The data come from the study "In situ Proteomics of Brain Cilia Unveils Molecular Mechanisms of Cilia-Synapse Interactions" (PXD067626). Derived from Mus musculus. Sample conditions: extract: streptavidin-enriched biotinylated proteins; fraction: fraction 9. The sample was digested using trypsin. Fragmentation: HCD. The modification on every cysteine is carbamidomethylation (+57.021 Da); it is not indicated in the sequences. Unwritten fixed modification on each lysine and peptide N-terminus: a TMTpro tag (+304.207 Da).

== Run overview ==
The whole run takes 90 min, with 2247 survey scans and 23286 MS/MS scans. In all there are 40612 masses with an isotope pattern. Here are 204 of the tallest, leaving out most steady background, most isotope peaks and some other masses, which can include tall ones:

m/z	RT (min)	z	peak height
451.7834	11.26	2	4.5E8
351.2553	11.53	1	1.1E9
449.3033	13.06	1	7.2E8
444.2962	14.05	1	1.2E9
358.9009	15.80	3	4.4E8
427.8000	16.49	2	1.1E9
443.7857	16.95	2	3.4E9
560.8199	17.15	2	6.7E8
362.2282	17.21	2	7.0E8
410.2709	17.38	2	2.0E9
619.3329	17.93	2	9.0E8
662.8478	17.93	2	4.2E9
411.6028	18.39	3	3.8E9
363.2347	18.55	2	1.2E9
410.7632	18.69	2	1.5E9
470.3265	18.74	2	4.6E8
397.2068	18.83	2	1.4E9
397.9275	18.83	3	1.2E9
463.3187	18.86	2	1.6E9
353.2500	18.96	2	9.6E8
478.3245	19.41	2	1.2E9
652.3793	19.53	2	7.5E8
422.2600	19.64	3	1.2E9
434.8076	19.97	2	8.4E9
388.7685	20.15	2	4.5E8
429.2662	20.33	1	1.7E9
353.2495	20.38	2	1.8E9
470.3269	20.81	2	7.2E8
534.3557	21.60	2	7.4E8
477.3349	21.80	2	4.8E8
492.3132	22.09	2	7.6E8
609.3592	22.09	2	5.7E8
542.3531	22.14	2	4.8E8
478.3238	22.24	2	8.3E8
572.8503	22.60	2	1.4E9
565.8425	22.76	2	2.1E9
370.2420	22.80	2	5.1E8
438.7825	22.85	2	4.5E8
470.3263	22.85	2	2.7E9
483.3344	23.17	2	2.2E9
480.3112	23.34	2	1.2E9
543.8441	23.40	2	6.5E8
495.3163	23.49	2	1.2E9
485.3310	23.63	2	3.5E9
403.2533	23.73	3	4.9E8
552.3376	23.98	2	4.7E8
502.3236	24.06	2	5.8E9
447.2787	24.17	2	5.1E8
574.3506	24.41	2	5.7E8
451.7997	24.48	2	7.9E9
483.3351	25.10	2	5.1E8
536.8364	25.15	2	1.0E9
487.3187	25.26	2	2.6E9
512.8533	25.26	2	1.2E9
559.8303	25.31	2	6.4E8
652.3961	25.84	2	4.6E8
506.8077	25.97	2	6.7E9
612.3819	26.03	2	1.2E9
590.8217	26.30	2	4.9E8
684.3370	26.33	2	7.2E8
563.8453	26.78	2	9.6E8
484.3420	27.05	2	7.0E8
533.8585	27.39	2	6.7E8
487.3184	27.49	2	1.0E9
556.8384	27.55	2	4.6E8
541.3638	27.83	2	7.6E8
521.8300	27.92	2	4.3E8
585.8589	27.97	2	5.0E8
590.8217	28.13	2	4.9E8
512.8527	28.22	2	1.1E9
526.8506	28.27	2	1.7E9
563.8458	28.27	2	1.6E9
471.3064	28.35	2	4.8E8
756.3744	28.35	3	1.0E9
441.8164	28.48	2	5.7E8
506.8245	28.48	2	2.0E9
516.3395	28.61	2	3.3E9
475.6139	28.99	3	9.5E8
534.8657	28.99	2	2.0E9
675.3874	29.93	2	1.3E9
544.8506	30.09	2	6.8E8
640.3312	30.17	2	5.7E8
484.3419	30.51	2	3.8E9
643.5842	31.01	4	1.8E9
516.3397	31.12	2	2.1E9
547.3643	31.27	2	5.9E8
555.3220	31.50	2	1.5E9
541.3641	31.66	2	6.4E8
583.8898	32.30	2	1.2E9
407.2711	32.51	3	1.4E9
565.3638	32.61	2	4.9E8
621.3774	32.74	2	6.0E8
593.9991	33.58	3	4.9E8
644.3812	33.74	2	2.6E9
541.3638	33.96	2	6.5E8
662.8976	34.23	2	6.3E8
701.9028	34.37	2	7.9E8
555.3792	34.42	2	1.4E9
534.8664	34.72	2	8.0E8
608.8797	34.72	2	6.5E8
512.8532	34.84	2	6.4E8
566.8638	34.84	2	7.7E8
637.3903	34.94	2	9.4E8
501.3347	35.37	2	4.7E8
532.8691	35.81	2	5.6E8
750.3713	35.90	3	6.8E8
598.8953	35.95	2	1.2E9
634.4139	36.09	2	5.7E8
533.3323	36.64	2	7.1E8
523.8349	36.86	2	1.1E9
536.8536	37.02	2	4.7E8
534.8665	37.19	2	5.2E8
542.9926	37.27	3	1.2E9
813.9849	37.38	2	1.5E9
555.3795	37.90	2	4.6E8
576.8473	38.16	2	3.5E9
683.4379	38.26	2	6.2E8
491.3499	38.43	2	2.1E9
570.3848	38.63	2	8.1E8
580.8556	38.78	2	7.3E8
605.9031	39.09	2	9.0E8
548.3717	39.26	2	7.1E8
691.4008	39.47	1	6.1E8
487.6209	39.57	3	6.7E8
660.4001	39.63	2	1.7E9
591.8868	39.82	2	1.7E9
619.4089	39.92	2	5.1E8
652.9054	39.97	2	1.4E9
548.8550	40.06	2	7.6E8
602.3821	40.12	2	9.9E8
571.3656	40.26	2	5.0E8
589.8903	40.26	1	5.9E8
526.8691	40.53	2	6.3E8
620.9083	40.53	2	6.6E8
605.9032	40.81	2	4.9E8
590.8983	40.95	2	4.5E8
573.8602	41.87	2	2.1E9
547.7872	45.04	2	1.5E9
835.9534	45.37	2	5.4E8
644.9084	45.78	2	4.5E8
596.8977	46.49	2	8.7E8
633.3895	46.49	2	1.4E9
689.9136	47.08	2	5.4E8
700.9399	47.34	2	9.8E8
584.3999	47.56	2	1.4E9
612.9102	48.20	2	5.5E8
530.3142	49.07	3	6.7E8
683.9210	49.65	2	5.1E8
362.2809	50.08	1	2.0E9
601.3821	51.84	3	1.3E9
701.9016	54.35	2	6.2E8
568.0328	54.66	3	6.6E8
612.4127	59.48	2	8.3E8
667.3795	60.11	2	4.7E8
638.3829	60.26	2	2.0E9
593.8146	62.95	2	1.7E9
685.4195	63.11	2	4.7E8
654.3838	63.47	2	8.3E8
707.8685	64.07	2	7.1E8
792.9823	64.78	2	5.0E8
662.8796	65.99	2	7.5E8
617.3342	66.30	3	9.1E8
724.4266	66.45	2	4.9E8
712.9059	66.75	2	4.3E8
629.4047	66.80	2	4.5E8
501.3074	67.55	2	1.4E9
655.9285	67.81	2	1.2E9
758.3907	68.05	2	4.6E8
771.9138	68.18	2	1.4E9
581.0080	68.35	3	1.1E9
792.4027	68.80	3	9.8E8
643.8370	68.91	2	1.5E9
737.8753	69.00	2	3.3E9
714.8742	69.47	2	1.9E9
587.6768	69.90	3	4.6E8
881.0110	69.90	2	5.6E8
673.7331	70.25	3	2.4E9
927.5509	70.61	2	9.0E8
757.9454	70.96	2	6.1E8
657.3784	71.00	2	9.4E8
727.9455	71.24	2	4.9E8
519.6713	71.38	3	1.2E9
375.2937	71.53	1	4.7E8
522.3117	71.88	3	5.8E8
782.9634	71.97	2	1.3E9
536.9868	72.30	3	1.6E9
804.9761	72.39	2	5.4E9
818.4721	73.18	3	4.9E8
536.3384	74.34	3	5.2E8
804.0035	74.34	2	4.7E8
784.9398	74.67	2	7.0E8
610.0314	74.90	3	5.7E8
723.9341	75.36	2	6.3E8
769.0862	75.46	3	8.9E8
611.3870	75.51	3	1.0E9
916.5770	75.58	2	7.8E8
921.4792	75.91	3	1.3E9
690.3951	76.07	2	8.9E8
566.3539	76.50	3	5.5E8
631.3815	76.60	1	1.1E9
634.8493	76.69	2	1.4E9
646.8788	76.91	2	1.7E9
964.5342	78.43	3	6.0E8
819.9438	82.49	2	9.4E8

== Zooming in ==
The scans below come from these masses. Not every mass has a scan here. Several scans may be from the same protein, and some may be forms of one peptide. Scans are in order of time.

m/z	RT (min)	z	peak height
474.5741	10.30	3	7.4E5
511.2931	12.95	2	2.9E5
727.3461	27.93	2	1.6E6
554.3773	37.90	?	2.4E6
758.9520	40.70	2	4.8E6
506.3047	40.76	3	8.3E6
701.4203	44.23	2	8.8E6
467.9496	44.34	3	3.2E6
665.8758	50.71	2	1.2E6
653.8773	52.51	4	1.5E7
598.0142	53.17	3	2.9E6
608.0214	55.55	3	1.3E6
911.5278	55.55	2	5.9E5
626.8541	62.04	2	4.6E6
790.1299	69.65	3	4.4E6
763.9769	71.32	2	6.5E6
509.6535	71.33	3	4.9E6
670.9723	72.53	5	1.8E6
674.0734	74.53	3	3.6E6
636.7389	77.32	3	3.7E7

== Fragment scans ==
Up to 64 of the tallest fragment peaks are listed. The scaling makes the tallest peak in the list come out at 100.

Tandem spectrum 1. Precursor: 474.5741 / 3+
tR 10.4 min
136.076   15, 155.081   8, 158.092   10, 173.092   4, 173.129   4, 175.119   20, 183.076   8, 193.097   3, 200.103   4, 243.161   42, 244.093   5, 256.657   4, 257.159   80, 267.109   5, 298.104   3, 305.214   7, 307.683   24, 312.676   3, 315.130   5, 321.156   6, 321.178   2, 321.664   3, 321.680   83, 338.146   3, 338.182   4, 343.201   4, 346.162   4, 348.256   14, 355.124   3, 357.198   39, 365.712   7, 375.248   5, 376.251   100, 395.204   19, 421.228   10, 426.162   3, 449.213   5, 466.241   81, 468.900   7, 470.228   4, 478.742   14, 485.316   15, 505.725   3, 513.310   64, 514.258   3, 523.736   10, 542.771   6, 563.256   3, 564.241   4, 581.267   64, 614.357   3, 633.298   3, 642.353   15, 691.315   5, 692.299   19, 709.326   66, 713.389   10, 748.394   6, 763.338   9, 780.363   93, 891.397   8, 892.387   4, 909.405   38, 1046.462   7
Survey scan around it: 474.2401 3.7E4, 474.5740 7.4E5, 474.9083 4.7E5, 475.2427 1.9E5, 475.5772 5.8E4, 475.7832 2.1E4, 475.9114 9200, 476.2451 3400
Suggested sequence: AHEAQDAGYR (prob. 0.99)
Peaks accounted for: 376.251 b1; 780.363 y7; 321.680 b3²⁺; 466.241 y4; 257.159 b2²⁺; 709.326 y6; 513.310 b2; 581.267 y5; 357.198 b4²⁺; 909.405 y8; 175.119 y1; 395.204 y3; 692.299 y6-NH3; 642.353 b3; 136.076 imm Y; 485.316 a2; 478.742 b6²⁺; 348.256 a1; 421.228 b5²⁺; 158.092 y1-NH3; 713.389 b4; 523.736 y9²⁺; 763.338 y7-NH3; 891.397 y8-H2O; 1046.462 y9; 305.214 intact tag; 468.900 prec-NH3³⁺; 542.771 b8²⁺; 321.156 y2-NH3; 244.093 int. QD; 315.130 int. AQD; 691.315 y6-H2O; 267.109 int. HE; 449.213 y4-NH3; 200.103 int. AQ; 892.387 y8-NH3; 346.162 y6-H2O²⁺; 470.228 b6-NH3²⁺; 564.241 y5-NH3; 338.182 y2; 614.357 a3; 563.256 y5-H2O; 312.676 b3-H2O²⁺; 338.146 int. HEA; 514.258 b7²⁺

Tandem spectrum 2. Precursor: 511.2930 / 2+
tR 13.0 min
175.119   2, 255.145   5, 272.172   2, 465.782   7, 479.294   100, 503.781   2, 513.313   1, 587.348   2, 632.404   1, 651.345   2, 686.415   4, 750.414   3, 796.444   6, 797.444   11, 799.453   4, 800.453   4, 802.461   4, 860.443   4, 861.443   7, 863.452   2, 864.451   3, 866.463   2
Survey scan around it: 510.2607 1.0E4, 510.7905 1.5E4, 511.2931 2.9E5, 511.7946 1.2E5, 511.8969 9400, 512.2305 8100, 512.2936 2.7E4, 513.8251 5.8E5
Suggested sequence: GM(ox)AAVPR (prob. 0.90)
Peaks accounted for: 479.294 prec-CH4SO²⁺; 255.145 y2-NH3; 686.415 b5-CH4SO; 750.414 b5; 651.345 b4; 175.119 y1; 272.172 y2; 587.348 b4-CH4SO; 513.313 y5

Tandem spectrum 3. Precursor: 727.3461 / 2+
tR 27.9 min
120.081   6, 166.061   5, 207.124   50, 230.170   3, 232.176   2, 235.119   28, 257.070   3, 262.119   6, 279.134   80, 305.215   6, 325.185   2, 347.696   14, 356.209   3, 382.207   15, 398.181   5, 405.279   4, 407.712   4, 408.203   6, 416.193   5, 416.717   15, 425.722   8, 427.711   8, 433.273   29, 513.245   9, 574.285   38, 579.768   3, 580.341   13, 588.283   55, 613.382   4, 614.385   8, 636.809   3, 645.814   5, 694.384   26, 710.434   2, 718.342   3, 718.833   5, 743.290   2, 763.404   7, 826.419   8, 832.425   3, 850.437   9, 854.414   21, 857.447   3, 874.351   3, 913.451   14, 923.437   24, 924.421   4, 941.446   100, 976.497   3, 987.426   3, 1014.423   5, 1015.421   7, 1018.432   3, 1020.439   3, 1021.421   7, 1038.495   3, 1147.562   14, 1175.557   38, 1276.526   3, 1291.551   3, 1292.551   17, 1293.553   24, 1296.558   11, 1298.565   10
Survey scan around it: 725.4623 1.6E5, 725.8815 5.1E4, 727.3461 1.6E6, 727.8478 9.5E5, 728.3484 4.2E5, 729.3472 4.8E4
Suggested sequence: QFNCSPHPY (prob. 0.99)
Peaks accounted for: 941.446 b5; 279.134 y2; 588.283 b7²⁺; 207.124 int. PH-CO; 1175.557 b7; 433.273 b1; 235.119 int. PH; 694.384 b3; 923.437 b5-H2O; 854.414 b4; 1147.562 a7; 913.451 a5; 580.341 b2; 513.245 y4; 826.419 a4; 1021.421 y8; 262.119 int. FN; 120.081 imm F; 305.215 intact tag; 416.193 y3; 718.833 prec-NH3²⁺; 398.181 y3-H2O; 924.421 b5-NH3; 405.279 a1; 874.351 y7; 579.768 b7-NH3²⁺; 718.342 prec-H2O²⁺; 1038.495 b6; 636.809 b8²⁺

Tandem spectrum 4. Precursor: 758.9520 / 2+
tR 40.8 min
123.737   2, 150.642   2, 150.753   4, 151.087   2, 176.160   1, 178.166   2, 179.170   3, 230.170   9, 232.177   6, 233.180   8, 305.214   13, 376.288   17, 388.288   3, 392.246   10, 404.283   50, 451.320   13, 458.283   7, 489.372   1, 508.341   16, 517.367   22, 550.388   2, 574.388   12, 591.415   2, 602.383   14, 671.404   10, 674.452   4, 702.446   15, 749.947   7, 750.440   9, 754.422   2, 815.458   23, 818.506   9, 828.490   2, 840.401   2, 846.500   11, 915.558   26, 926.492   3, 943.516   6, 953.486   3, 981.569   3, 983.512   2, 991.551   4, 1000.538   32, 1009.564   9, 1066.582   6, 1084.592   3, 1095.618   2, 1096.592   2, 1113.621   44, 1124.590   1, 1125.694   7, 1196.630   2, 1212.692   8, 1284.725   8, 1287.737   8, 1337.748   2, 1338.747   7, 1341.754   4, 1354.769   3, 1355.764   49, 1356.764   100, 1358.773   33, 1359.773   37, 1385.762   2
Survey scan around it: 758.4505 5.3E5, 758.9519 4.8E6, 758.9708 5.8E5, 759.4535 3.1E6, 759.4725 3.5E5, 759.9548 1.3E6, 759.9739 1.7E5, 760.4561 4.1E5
Suggested sequence: VLGQGSYGK (prob. 0.99)
Peaks accounted for: 404.283 b1; 1113.621 y8; 1000.538 y7; 815.458 y5; 517.367 b2; 376.288 a1; 508.341 y2; 702.446 b4; 305.214 intact tag; 451.320 y1; 574.388 b3; 846.500 b6; 671.404 y3; 1009.564 b7; 750.440 prec-NH3²⁺; 818.506 a6; 749.947 prec-H2O²⁺; 943.516 y6; 1066.582 b8; 674.452 a4; 991.551 b7-H2O; 981.569 a7; 926.492 y6-NH3; 828.490 b6-H2O; 1095.618 y8-H2O; 1096.592 y8-NH3; 983.512 y7-NH3; 489.372 a2

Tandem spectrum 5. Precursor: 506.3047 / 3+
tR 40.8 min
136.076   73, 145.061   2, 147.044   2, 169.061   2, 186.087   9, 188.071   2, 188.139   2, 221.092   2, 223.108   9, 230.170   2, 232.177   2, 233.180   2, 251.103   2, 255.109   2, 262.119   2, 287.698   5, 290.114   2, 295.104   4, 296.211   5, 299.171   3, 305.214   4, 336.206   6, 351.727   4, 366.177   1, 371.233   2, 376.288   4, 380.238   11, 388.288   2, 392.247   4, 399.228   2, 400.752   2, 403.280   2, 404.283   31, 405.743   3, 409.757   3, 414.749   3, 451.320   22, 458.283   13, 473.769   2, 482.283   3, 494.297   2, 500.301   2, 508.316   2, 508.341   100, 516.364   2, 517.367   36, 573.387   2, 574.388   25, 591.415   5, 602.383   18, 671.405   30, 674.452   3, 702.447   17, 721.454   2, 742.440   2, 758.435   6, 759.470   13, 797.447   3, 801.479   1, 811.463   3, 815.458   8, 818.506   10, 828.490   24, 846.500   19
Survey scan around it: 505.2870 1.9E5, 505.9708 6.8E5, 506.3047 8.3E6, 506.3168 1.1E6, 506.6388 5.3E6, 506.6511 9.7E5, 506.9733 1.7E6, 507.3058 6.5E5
Same neutral mass as scan 4, at another charge and at about the same time. The peaks in common include that scan's b2, b3, b4, b6, y1, y2, y3 and y5.
Suggested sequence: VLGQGSYGK (prob. 0.99)
Peaks accounted for: 508.341 y2; 136.076 imm Y; 517.367 b2; 404.283 b1; 671.405 y3; 574.388 b3; 828.490 b6-H2O; 451.320 y1; 846.500 b6; 702.447 b4; 759.470 b5; 818.506 a6; 186.087 int. GQ; 223.108 int. SY-CO; 815.458 y5; 336.206 y3²⁺; 758.435 y4; 305.214 intact tag; 376.288 a1; 674.452 a4; 299.171 int. LGQ; 797.447 y5-H2O; 221.092 int. YG; 399.228 y5-H2O²⁺; 500.301 prec-H2O³⁺; 742.440 b5-NH3; 145.061 int. GS; 251.103 int. SY

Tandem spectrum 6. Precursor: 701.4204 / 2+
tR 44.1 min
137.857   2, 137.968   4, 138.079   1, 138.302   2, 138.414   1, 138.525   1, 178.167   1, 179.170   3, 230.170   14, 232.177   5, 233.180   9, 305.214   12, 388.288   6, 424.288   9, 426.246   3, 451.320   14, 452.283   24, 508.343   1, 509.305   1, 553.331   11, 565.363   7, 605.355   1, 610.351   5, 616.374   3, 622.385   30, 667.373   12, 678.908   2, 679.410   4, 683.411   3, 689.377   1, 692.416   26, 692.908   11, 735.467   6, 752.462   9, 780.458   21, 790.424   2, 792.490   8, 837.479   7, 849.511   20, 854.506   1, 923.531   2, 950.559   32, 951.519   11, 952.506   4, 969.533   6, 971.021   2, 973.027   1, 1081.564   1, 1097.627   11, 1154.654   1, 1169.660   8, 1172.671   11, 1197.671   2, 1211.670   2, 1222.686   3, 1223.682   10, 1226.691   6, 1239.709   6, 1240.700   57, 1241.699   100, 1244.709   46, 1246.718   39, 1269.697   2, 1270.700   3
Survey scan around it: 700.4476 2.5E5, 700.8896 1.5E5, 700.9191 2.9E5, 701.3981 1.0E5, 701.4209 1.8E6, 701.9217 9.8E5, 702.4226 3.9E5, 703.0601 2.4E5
Suggested sequence: FTGGIGNK (prob. 0.99)
Peaks accounted for: 950.559 y7; 622.385 y3; 692.416 prec-H2O²⁺; 452.283 b1; 780.458 b5; 849.511 y6; 451.320 y1; 305.214 intact tag; 667.373 b4; 553.331 b2; 951.519 b7; 692.908 prec-NH3²⁺; 424.288 a1; 752.462 a5; 792.490 y5; 837.479 b6; 565.363 y2; 735.467 y4; 610.351 b3; 923.531 a7; 605.355 y3-NH3

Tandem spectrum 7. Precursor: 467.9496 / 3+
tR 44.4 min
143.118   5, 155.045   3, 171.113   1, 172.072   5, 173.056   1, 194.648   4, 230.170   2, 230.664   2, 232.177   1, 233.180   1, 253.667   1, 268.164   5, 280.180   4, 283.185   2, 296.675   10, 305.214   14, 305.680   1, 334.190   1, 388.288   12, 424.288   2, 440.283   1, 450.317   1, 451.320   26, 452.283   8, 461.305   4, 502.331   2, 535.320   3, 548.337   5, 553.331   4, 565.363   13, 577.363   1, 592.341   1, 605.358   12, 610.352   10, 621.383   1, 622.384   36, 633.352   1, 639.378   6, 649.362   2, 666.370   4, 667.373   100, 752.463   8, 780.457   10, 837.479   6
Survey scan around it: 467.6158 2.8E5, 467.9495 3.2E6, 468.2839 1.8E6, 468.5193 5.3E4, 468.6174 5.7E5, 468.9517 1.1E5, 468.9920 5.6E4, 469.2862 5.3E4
The same neutral mass as scan 6, in a different charge state and at about the same time. The peaks in common include scan 6's b2, b3, b4, b5, b6, y1, y2 and y3.
Suggested sequence: FTGGIGNK (prob. 0.99)
Peaks accounted for: 667.373 b4; 622.384 y3; 451.320 y1; 305.214 intact tag; 565.363 y2; 605.358 y3-NH3; 780.457 b5; 610.352 b3; 752.463 a5; 452.283 b1; 837.479 b6; 639.378 a4; 172.072 int. GN; 143.118 int. GI-CO; 548.337 y2-NH3; 553.331 b2; 535.320 b2-H2O; 283.185 y2²⁺; 424.288 a1; 649.362 b4-H2O; 171.113 int. GI; 592.341 b3-H2O

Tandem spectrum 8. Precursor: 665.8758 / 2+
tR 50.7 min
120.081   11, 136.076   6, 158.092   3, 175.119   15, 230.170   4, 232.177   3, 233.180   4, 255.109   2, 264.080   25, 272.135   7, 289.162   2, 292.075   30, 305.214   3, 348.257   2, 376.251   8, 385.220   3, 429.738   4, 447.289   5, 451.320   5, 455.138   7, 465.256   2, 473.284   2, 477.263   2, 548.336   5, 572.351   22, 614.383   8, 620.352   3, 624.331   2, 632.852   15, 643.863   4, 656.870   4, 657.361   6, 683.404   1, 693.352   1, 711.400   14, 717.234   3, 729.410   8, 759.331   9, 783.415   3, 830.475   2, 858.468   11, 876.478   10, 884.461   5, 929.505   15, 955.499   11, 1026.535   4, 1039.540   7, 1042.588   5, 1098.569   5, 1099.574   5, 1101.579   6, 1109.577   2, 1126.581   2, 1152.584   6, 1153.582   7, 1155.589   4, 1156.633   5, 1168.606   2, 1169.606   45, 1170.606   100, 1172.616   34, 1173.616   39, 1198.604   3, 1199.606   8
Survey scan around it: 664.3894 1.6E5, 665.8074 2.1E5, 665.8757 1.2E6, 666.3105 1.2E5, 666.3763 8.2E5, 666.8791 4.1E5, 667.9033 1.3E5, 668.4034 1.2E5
Suggested sequence: AATYFALNR (prob. 0.99)
Peaks accounted for: 175.119 y1; 929.505 b6; 711.400 b4; 955.499 y8; 858.468 b5; 120.081 imm F; 376.251 b1; 272.135 y2-NH3; 657.361 prec-NH3²⁺; 136.076 imm Y; 548.336 b3; 1042.588 b7; 884.461 y7; 1156.633 b8; 447.289 b2; 656.870 prec-H2O²⁺; 158.092 y1-NH3; 305.214 intact tag; 783.415 y6; 385.220 y3-NH3; 620.352 y5; 348.257 a1; 289.162 y2; 473.284 y4; 830.475 a5; 683.404 a4

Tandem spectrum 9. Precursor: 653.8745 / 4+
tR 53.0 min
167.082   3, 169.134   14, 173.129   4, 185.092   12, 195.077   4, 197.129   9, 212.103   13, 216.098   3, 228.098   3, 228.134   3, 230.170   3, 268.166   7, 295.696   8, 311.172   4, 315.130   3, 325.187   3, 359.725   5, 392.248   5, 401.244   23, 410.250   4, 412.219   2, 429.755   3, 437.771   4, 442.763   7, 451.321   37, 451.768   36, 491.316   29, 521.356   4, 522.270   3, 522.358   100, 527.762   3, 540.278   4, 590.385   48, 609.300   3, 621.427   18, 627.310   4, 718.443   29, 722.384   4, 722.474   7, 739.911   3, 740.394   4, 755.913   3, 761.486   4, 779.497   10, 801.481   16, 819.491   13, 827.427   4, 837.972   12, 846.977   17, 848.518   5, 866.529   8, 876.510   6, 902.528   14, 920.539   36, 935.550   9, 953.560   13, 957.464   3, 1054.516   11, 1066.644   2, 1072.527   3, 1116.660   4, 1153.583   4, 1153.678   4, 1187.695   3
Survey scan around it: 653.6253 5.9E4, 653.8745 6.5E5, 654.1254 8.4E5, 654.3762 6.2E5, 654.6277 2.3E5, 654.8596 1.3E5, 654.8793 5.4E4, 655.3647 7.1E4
Suggested sequence: SVVQTTPVAGSQSLSSGTVAK (prob. 0.99)
Peaks accounted for: 522.358 y2; 590.385 b3; 451.321 y1; 920.539 b6; 718.443 b4; 491.316 b2; 621.427 y3; 846.977 y15²⁺; 801.481 b5-H2O; 169.134 int. PV-CO; 902.528 b6-H2O; 819.491 b5; 953.560 y7; 837.972 y15-H2O²⁺; 779.497 y5; 935.550 y7-H2O; 197.129 int. PV; 866.529 y6; 268.166 int. PVA; 722.474 y4; 848.518 y6-H2O; 392.248 b1; 1116.660 b8; 761.486 y5-H2O; 540.278 int. PVAGSQ; 1153.678 y9; 228.134 int. VQ; 739.911 y13-H2O²⁺; 1187.695 b9; 325.187 int. PVAG; 216.098 int. SQ; 412.219 int. PVAGS; 1066.644 y8

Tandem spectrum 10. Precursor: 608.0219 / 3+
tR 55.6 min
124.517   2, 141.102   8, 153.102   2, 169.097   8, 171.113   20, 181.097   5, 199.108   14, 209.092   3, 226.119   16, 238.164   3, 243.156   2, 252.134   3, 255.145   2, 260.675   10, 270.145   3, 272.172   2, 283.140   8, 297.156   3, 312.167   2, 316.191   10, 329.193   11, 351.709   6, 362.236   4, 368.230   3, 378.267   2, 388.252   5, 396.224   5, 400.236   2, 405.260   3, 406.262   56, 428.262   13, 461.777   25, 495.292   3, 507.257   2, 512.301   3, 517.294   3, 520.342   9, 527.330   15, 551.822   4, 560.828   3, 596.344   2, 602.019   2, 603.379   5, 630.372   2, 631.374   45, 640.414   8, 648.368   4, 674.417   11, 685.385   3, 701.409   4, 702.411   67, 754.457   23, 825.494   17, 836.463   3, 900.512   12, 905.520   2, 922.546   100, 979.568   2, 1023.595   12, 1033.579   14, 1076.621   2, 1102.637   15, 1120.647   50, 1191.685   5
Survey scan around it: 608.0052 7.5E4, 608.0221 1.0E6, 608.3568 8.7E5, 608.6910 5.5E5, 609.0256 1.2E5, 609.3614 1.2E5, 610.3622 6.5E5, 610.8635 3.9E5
Suggested sequence: TPQAPTPANLVVGPR (prob. 0.99)
Peaks accounted for: 922.546 y9; 702.411 b4; 406.262 b1; 1120.647 y11; 631.374 b3; 461.777 y9²⁺; 754.457 y7; 171.113 int. PT-CO; 825.494 y8; 226.119 int. PQ; 527.330 y5; 1102.637 y11-H2O; 199.108 int. PT; 428.262 y4; 1023.595 y10; 900.512 b6; 329.193 y3; 674.417 a4; 640.414 y6; 283.140 int. PAN; 169.097 int. AP; 141.102 int. AP-CO; 181.097 int. PT-H2O; 603.379 a3; 396.224 int. PANL; 1191.685 y12; 551.822 y11-H2O²⁺; 560.828 y11²⁺; 495.292 int. PANLV; 270.145 int. APT; 297.156 int. PQA; 512.301 y10²⁺; 685.385 b4-NH3; 252.134 int. APT-H2O; 378.267 a1; 596.344 y12²⁺; 602.019 prec-H2O³⁺; 905.520 y9-NH3; 312.167 y3-NH3; 255.145 y2-NH3; 272.172 y2

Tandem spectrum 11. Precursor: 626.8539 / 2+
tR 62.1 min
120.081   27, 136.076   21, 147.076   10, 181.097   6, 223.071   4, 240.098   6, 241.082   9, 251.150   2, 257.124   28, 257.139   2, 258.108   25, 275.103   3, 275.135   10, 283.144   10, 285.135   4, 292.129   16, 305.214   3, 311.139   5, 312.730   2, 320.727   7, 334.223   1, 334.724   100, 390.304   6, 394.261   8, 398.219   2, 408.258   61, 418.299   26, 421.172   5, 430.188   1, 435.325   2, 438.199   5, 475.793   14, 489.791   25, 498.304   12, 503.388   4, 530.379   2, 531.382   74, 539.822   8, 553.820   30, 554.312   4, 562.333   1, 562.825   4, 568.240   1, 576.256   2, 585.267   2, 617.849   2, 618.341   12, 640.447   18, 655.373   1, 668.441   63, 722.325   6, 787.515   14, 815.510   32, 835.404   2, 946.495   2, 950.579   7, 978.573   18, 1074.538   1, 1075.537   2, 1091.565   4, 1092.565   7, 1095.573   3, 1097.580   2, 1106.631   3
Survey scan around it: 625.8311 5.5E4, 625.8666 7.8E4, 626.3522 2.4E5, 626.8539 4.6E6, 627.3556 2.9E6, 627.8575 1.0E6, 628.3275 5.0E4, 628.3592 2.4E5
Suggested sequence: LLHFYQQ (prob. 0.99)
Peaks accounted for: 531.382 b2; 668.441 b3; 408.258 b4²⁺; 815.510 b4; 553.820 b6²⁺; 257.124 y2-H2O; 120.081 imm F; 418.299 b1; 489.791 b5²⁺; 258.108 y2-NH3; 136.076 imm Y; 978.573 b5; 640.447 a3; 292.129 int. YQ; 787.515 a4; 618.341 prec-NH3²⁺; 147.076 y1; 283.144 int. FY-CO; 275.135 y2; 950.579 a5; 390.304 a1; 722.325 y5; 438.199 y3; 311.139 int. FY; 421.172 y3-NH3; 285.135 int. HF; 503.388 a2; 305.214 intact tag; 1106.631 b6; 617.849 prec-H2O²⁺; 835.404 y6; 576.256 int. HFYQ; 585.267 y4; 398.219 int. LHF; 251.150 int. LH; 257.139 int. HF-CO; 568.240 y4-NH3

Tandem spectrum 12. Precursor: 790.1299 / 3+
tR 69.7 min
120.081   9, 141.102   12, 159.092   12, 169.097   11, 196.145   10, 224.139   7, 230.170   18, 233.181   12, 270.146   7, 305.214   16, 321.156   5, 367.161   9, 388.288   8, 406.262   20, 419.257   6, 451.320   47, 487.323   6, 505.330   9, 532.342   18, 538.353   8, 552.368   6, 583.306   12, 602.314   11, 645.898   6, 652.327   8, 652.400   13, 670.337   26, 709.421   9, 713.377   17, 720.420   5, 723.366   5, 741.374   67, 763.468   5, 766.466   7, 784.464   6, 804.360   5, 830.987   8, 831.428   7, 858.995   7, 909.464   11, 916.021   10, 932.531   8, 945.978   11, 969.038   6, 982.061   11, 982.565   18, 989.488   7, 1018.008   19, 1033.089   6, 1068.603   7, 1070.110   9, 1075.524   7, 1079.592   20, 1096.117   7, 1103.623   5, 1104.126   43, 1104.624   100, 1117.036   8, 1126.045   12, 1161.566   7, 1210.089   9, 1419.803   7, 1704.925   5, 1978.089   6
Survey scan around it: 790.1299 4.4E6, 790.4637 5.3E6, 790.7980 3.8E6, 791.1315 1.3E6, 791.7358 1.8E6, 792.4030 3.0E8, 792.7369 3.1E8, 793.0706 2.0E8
Suggested sequence: TVFGPTLLRPSEVESK (prob. 0.99)
Peaks accounted for: 451.320 y1; 1079.592 y7; 406.262 b1; 982.565 y15²⁺ isotope; 305.214 intact tag; 652.400 b3; 982.061 y15²⁺; 916.021 b14²⁺; 709.421 b4; 505.330 b2; 120.081 imm F; 538.353 y2; 932.531 y14²⁺; 766.466 y4; 858.995 y13²⁺; 487.323 b2-H2O

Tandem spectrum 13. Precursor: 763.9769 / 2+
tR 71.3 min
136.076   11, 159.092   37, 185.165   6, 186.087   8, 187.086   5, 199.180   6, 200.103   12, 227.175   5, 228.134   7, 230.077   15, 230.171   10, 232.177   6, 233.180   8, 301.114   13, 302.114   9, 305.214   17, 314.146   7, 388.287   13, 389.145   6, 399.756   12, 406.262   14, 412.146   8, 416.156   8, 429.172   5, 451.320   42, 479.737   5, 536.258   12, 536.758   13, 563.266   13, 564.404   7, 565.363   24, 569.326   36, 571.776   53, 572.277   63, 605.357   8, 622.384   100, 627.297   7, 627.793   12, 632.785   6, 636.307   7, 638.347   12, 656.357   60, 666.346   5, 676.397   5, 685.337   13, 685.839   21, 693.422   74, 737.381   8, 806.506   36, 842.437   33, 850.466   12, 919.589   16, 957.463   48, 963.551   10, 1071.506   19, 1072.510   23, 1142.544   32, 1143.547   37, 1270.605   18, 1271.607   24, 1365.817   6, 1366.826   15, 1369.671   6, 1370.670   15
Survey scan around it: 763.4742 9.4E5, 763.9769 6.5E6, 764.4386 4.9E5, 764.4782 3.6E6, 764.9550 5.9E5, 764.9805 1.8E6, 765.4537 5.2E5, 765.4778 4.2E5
Suggested sequence: ETMALILK (prob. 0.80); else TEMALILK (prob. 0.10)
Peaks accounted for (first sequence): 451.320 y1; 305.214 intact tag; 406.262 a1; 638.347 a3; 850.466 b5; 963.551 b6; 737.381 b4; 564.404 y2; 666.346 b3

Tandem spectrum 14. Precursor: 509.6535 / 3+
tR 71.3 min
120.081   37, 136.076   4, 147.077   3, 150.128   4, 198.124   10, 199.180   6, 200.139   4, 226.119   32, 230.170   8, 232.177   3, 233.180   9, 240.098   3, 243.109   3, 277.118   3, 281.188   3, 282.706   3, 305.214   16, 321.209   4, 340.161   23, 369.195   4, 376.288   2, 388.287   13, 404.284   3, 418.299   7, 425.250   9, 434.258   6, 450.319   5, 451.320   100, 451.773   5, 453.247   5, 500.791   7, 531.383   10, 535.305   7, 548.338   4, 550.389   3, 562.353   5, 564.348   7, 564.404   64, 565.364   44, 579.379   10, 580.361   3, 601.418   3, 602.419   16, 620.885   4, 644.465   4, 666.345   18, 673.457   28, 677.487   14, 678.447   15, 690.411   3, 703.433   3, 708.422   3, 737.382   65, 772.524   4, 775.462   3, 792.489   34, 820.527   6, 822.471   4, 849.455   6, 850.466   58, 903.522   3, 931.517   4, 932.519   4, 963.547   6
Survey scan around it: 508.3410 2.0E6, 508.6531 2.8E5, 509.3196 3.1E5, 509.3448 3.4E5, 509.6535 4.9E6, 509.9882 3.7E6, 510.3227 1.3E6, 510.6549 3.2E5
Suggested sequence: ETMALILK (prob. 0.99)
Peaks accounted for: 451.320 y1; 737.382 b4; 564.404 y2; 850.466 b5; 666.345 b3; 305.214 intact tag; 677.487 y3; 535.305 b2; 963.547 b6; 434.258 b1; 822.471 a5; 282.706 y2²⁺

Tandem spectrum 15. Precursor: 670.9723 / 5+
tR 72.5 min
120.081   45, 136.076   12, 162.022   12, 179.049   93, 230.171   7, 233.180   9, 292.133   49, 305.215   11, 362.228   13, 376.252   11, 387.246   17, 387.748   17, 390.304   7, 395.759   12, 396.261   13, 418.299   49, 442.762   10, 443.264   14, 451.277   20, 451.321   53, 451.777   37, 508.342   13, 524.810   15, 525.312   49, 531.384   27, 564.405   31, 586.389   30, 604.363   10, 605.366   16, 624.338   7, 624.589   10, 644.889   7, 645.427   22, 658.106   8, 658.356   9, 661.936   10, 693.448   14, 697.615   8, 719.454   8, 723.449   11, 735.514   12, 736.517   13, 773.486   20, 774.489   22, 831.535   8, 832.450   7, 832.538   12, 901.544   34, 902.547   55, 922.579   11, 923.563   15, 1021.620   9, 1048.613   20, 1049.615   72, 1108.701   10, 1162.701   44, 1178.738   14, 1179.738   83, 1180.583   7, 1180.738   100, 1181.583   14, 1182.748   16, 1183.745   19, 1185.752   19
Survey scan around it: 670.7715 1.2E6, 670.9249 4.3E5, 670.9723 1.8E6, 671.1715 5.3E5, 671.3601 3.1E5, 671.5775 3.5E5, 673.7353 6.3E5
Suggested sequence: APIHPIVQQLHGNNIHFTDGYEIK via the M+1 peak (prob. 0.90)
Peaks accounted for: 451.321 y1; 120.081 imm F; 564.405 y2; 586.389 b3; 693.448 y3; 362.228 b4²⁺; 136.076 imm Y; 723.449 b4; 305.215 intact tag; 376.252 b1; 644.889 b9²⁺

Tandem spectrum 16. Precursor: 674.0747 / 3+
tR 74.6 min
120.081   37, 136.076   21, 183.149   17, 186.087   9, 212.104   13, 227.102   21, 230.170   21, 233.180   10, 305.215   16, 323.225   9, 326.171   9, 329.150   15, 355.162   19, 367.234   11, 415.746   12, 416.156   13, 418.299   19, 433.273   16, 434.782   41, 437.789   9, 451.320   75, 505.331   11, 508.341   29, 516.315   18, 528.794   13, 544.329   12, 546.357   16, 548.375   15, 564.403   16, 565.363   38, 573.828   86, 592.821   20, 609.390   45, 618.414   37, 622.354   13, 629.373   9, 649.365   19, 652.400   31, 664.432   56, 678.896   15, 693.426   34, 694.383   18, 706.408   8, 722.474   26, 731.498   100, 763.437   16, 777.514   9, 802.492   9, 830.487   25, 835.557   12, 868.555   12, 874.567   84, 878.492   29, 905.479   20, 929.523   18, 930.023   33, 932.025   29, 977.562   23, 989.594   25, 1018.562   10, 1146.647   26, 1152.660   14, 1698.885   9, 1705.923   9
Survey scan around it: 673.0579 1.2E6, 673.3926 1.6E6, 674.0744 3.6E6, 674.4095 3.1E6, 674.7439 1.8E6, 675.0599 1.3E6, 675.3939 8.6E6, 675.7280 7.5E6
Suggested sequence: LSLLHYDPIVNK (prob. 0.99)
Peaks accounted for: 731.498 b4; 573.828 b7²⁺; 874.567 y5; 451.320 y1; 664.432 y3; 434.782 b5²⁺; 565.363 y2; 618.414 b3; 1146.647 b7; 989.594 y6; 136.076 imm Y; 418.299 b1; 516.315 b6²⁺; 305.215 intact tag; 678.896 b9²⁺; 1152.660 y7; 416.156 int. HYD; 622.354 b8²⁺; 868.555 b5; 505.331 b2; 777.514 y4; 326.171 int. DPI; 437.789 y5²⁺

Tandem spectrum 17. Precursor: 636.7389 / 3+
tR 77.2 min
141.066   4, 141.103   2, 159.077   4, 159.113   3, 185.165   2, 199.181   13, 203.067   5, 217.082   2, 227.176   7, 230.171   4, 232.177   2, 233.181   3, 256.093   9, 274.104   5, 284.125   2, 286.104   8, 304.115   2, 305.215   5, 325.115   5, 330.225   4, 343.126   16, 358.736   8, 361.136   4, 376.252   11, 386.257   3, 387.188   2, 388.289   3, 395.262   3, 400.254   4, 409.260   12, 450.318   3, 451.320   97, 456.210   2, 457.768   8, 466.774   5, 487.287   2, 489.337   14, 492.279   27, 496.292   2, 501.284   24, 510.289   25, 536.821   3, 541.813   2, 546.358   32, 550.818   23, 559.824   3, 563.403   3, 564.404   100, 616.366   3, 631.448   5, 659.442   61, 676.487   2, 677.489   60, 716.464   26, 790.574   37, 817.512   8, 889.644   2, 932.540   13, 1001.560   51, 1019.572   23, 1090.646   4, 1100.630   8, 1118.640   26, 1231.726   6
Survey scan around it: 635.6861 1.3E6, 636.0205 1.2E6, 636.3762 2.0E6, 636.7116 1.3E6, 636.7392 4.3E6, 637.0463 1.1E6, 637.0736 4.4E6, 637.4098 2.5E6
Suggested sequence: ALGIGTDSVILIK (prob. 0.99)
Peaks accounted for: 564.404 y2; 451.320 y1; 659.442 b4; 677.489 y3; 1001.560 b8-H2O; 790.574 y4; 546.358 b3; 1118.640 b9; 716.464 b5; 1019.572 b8; 489.337 b2; 199.181 int. IL-CO; 932.540 b7; 376.252 b1; 256.093 int. GTD-H2O; 1100.630 b9-H2O; 817.512 b6; 286.104 int. TDS-H2O; 227.176 int. IL; 1231.726 b10; 274.104 int. GTD; 631.448 a4; 305.215 intact tag; 203.067 int. DS; 141.066 int. GT-H2O; 159.077 int. GT; 1090.646 a9; 361.136 int. GTDS; 304.115 int. TDS; 387.188 int. IGTD; 889.644 y5; 217.082 int. TD

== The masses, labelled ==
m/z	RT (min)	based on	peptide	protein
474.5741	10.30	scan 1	AHEAQDAGYR	Ppp3ca (or a close relative)
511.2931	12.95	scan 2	GM(ox)AAVPR	Gad2
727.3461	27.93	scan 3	QFNCSPHPY	Ppp3ca (or a close relative)
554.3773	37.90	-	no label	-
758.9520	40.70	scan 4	VLGQGSYGK	Rps6ka2
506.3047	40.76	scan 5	VLGQGSYGK	Rps6ka2
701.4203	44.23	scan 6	FTGGIGNK	Gad2
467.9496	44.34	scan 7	FTGGIGNK	Gad2
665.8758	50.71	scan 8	AATYFALNR	Rps6ka2
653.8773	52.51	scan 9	SVVQTTPVAGSQSLSSGTVAK	Srrm2
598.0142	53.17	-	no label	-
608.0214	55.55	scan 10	TPQAPTPANLVVGPR	Srrm2
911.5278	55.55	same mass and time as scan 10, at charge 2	TPQAPTPANLVVGPR	Srrm2
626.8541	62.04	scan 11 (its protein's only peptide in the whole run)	LLHFYQQ	Rasgrp2 (rests on one peptide)
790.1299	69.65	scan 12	TVFGPTLLRPSEVESK	Abr
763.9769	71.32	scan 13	ETMALILK (uncertain)	Rps6ka2, if the peptide is right
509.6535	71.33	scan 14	ETMALILK	Rps6ka2
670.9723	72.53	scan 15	APIHPIVQQLHGNNIHFTDGYEIK via the M+1 peak	Rps6ka2
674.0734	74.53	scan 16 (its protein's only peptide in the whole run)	LSLLHYDPIVNK	Mrpl33 (rests on one peptide)
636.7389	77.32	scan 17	ALGIGTDSVILIK	Gad2

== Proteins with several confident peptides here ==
- Scans 1 and 3: 2 peptides of Protein phosphatase 3 catalytic subunit alpha (Ppp3ca, P63328). These scans cover residues 280-289 and 333-341 of its 521 residues. Each could also come from a close relative.
- Scans 2, 6, 7 and 17: 3 peptides of Glutamate decarboxylase 2 (Gad2, P48320). These scans cover residues 36-43, 266-272 and 291-303 of its 585 residues.
- Scans 4, 5, 8, 14 and 15: 4 peptides of Ribosomal protein S6 kinase alpha-2 (Rps6ka2, Q9WUT3). These scans cover residues 64-72, 266-273, 395-418 and 696-704 of its 733 residues. Scan 13 may belong here too.
- Scans 9 and 10: 2 peptides of Serine/arginine repetitive matrix protein 2 (Srrm2, Q8BTI8). These scans cover residues 2281-2295 and 2416-2436 of its 2703 residues.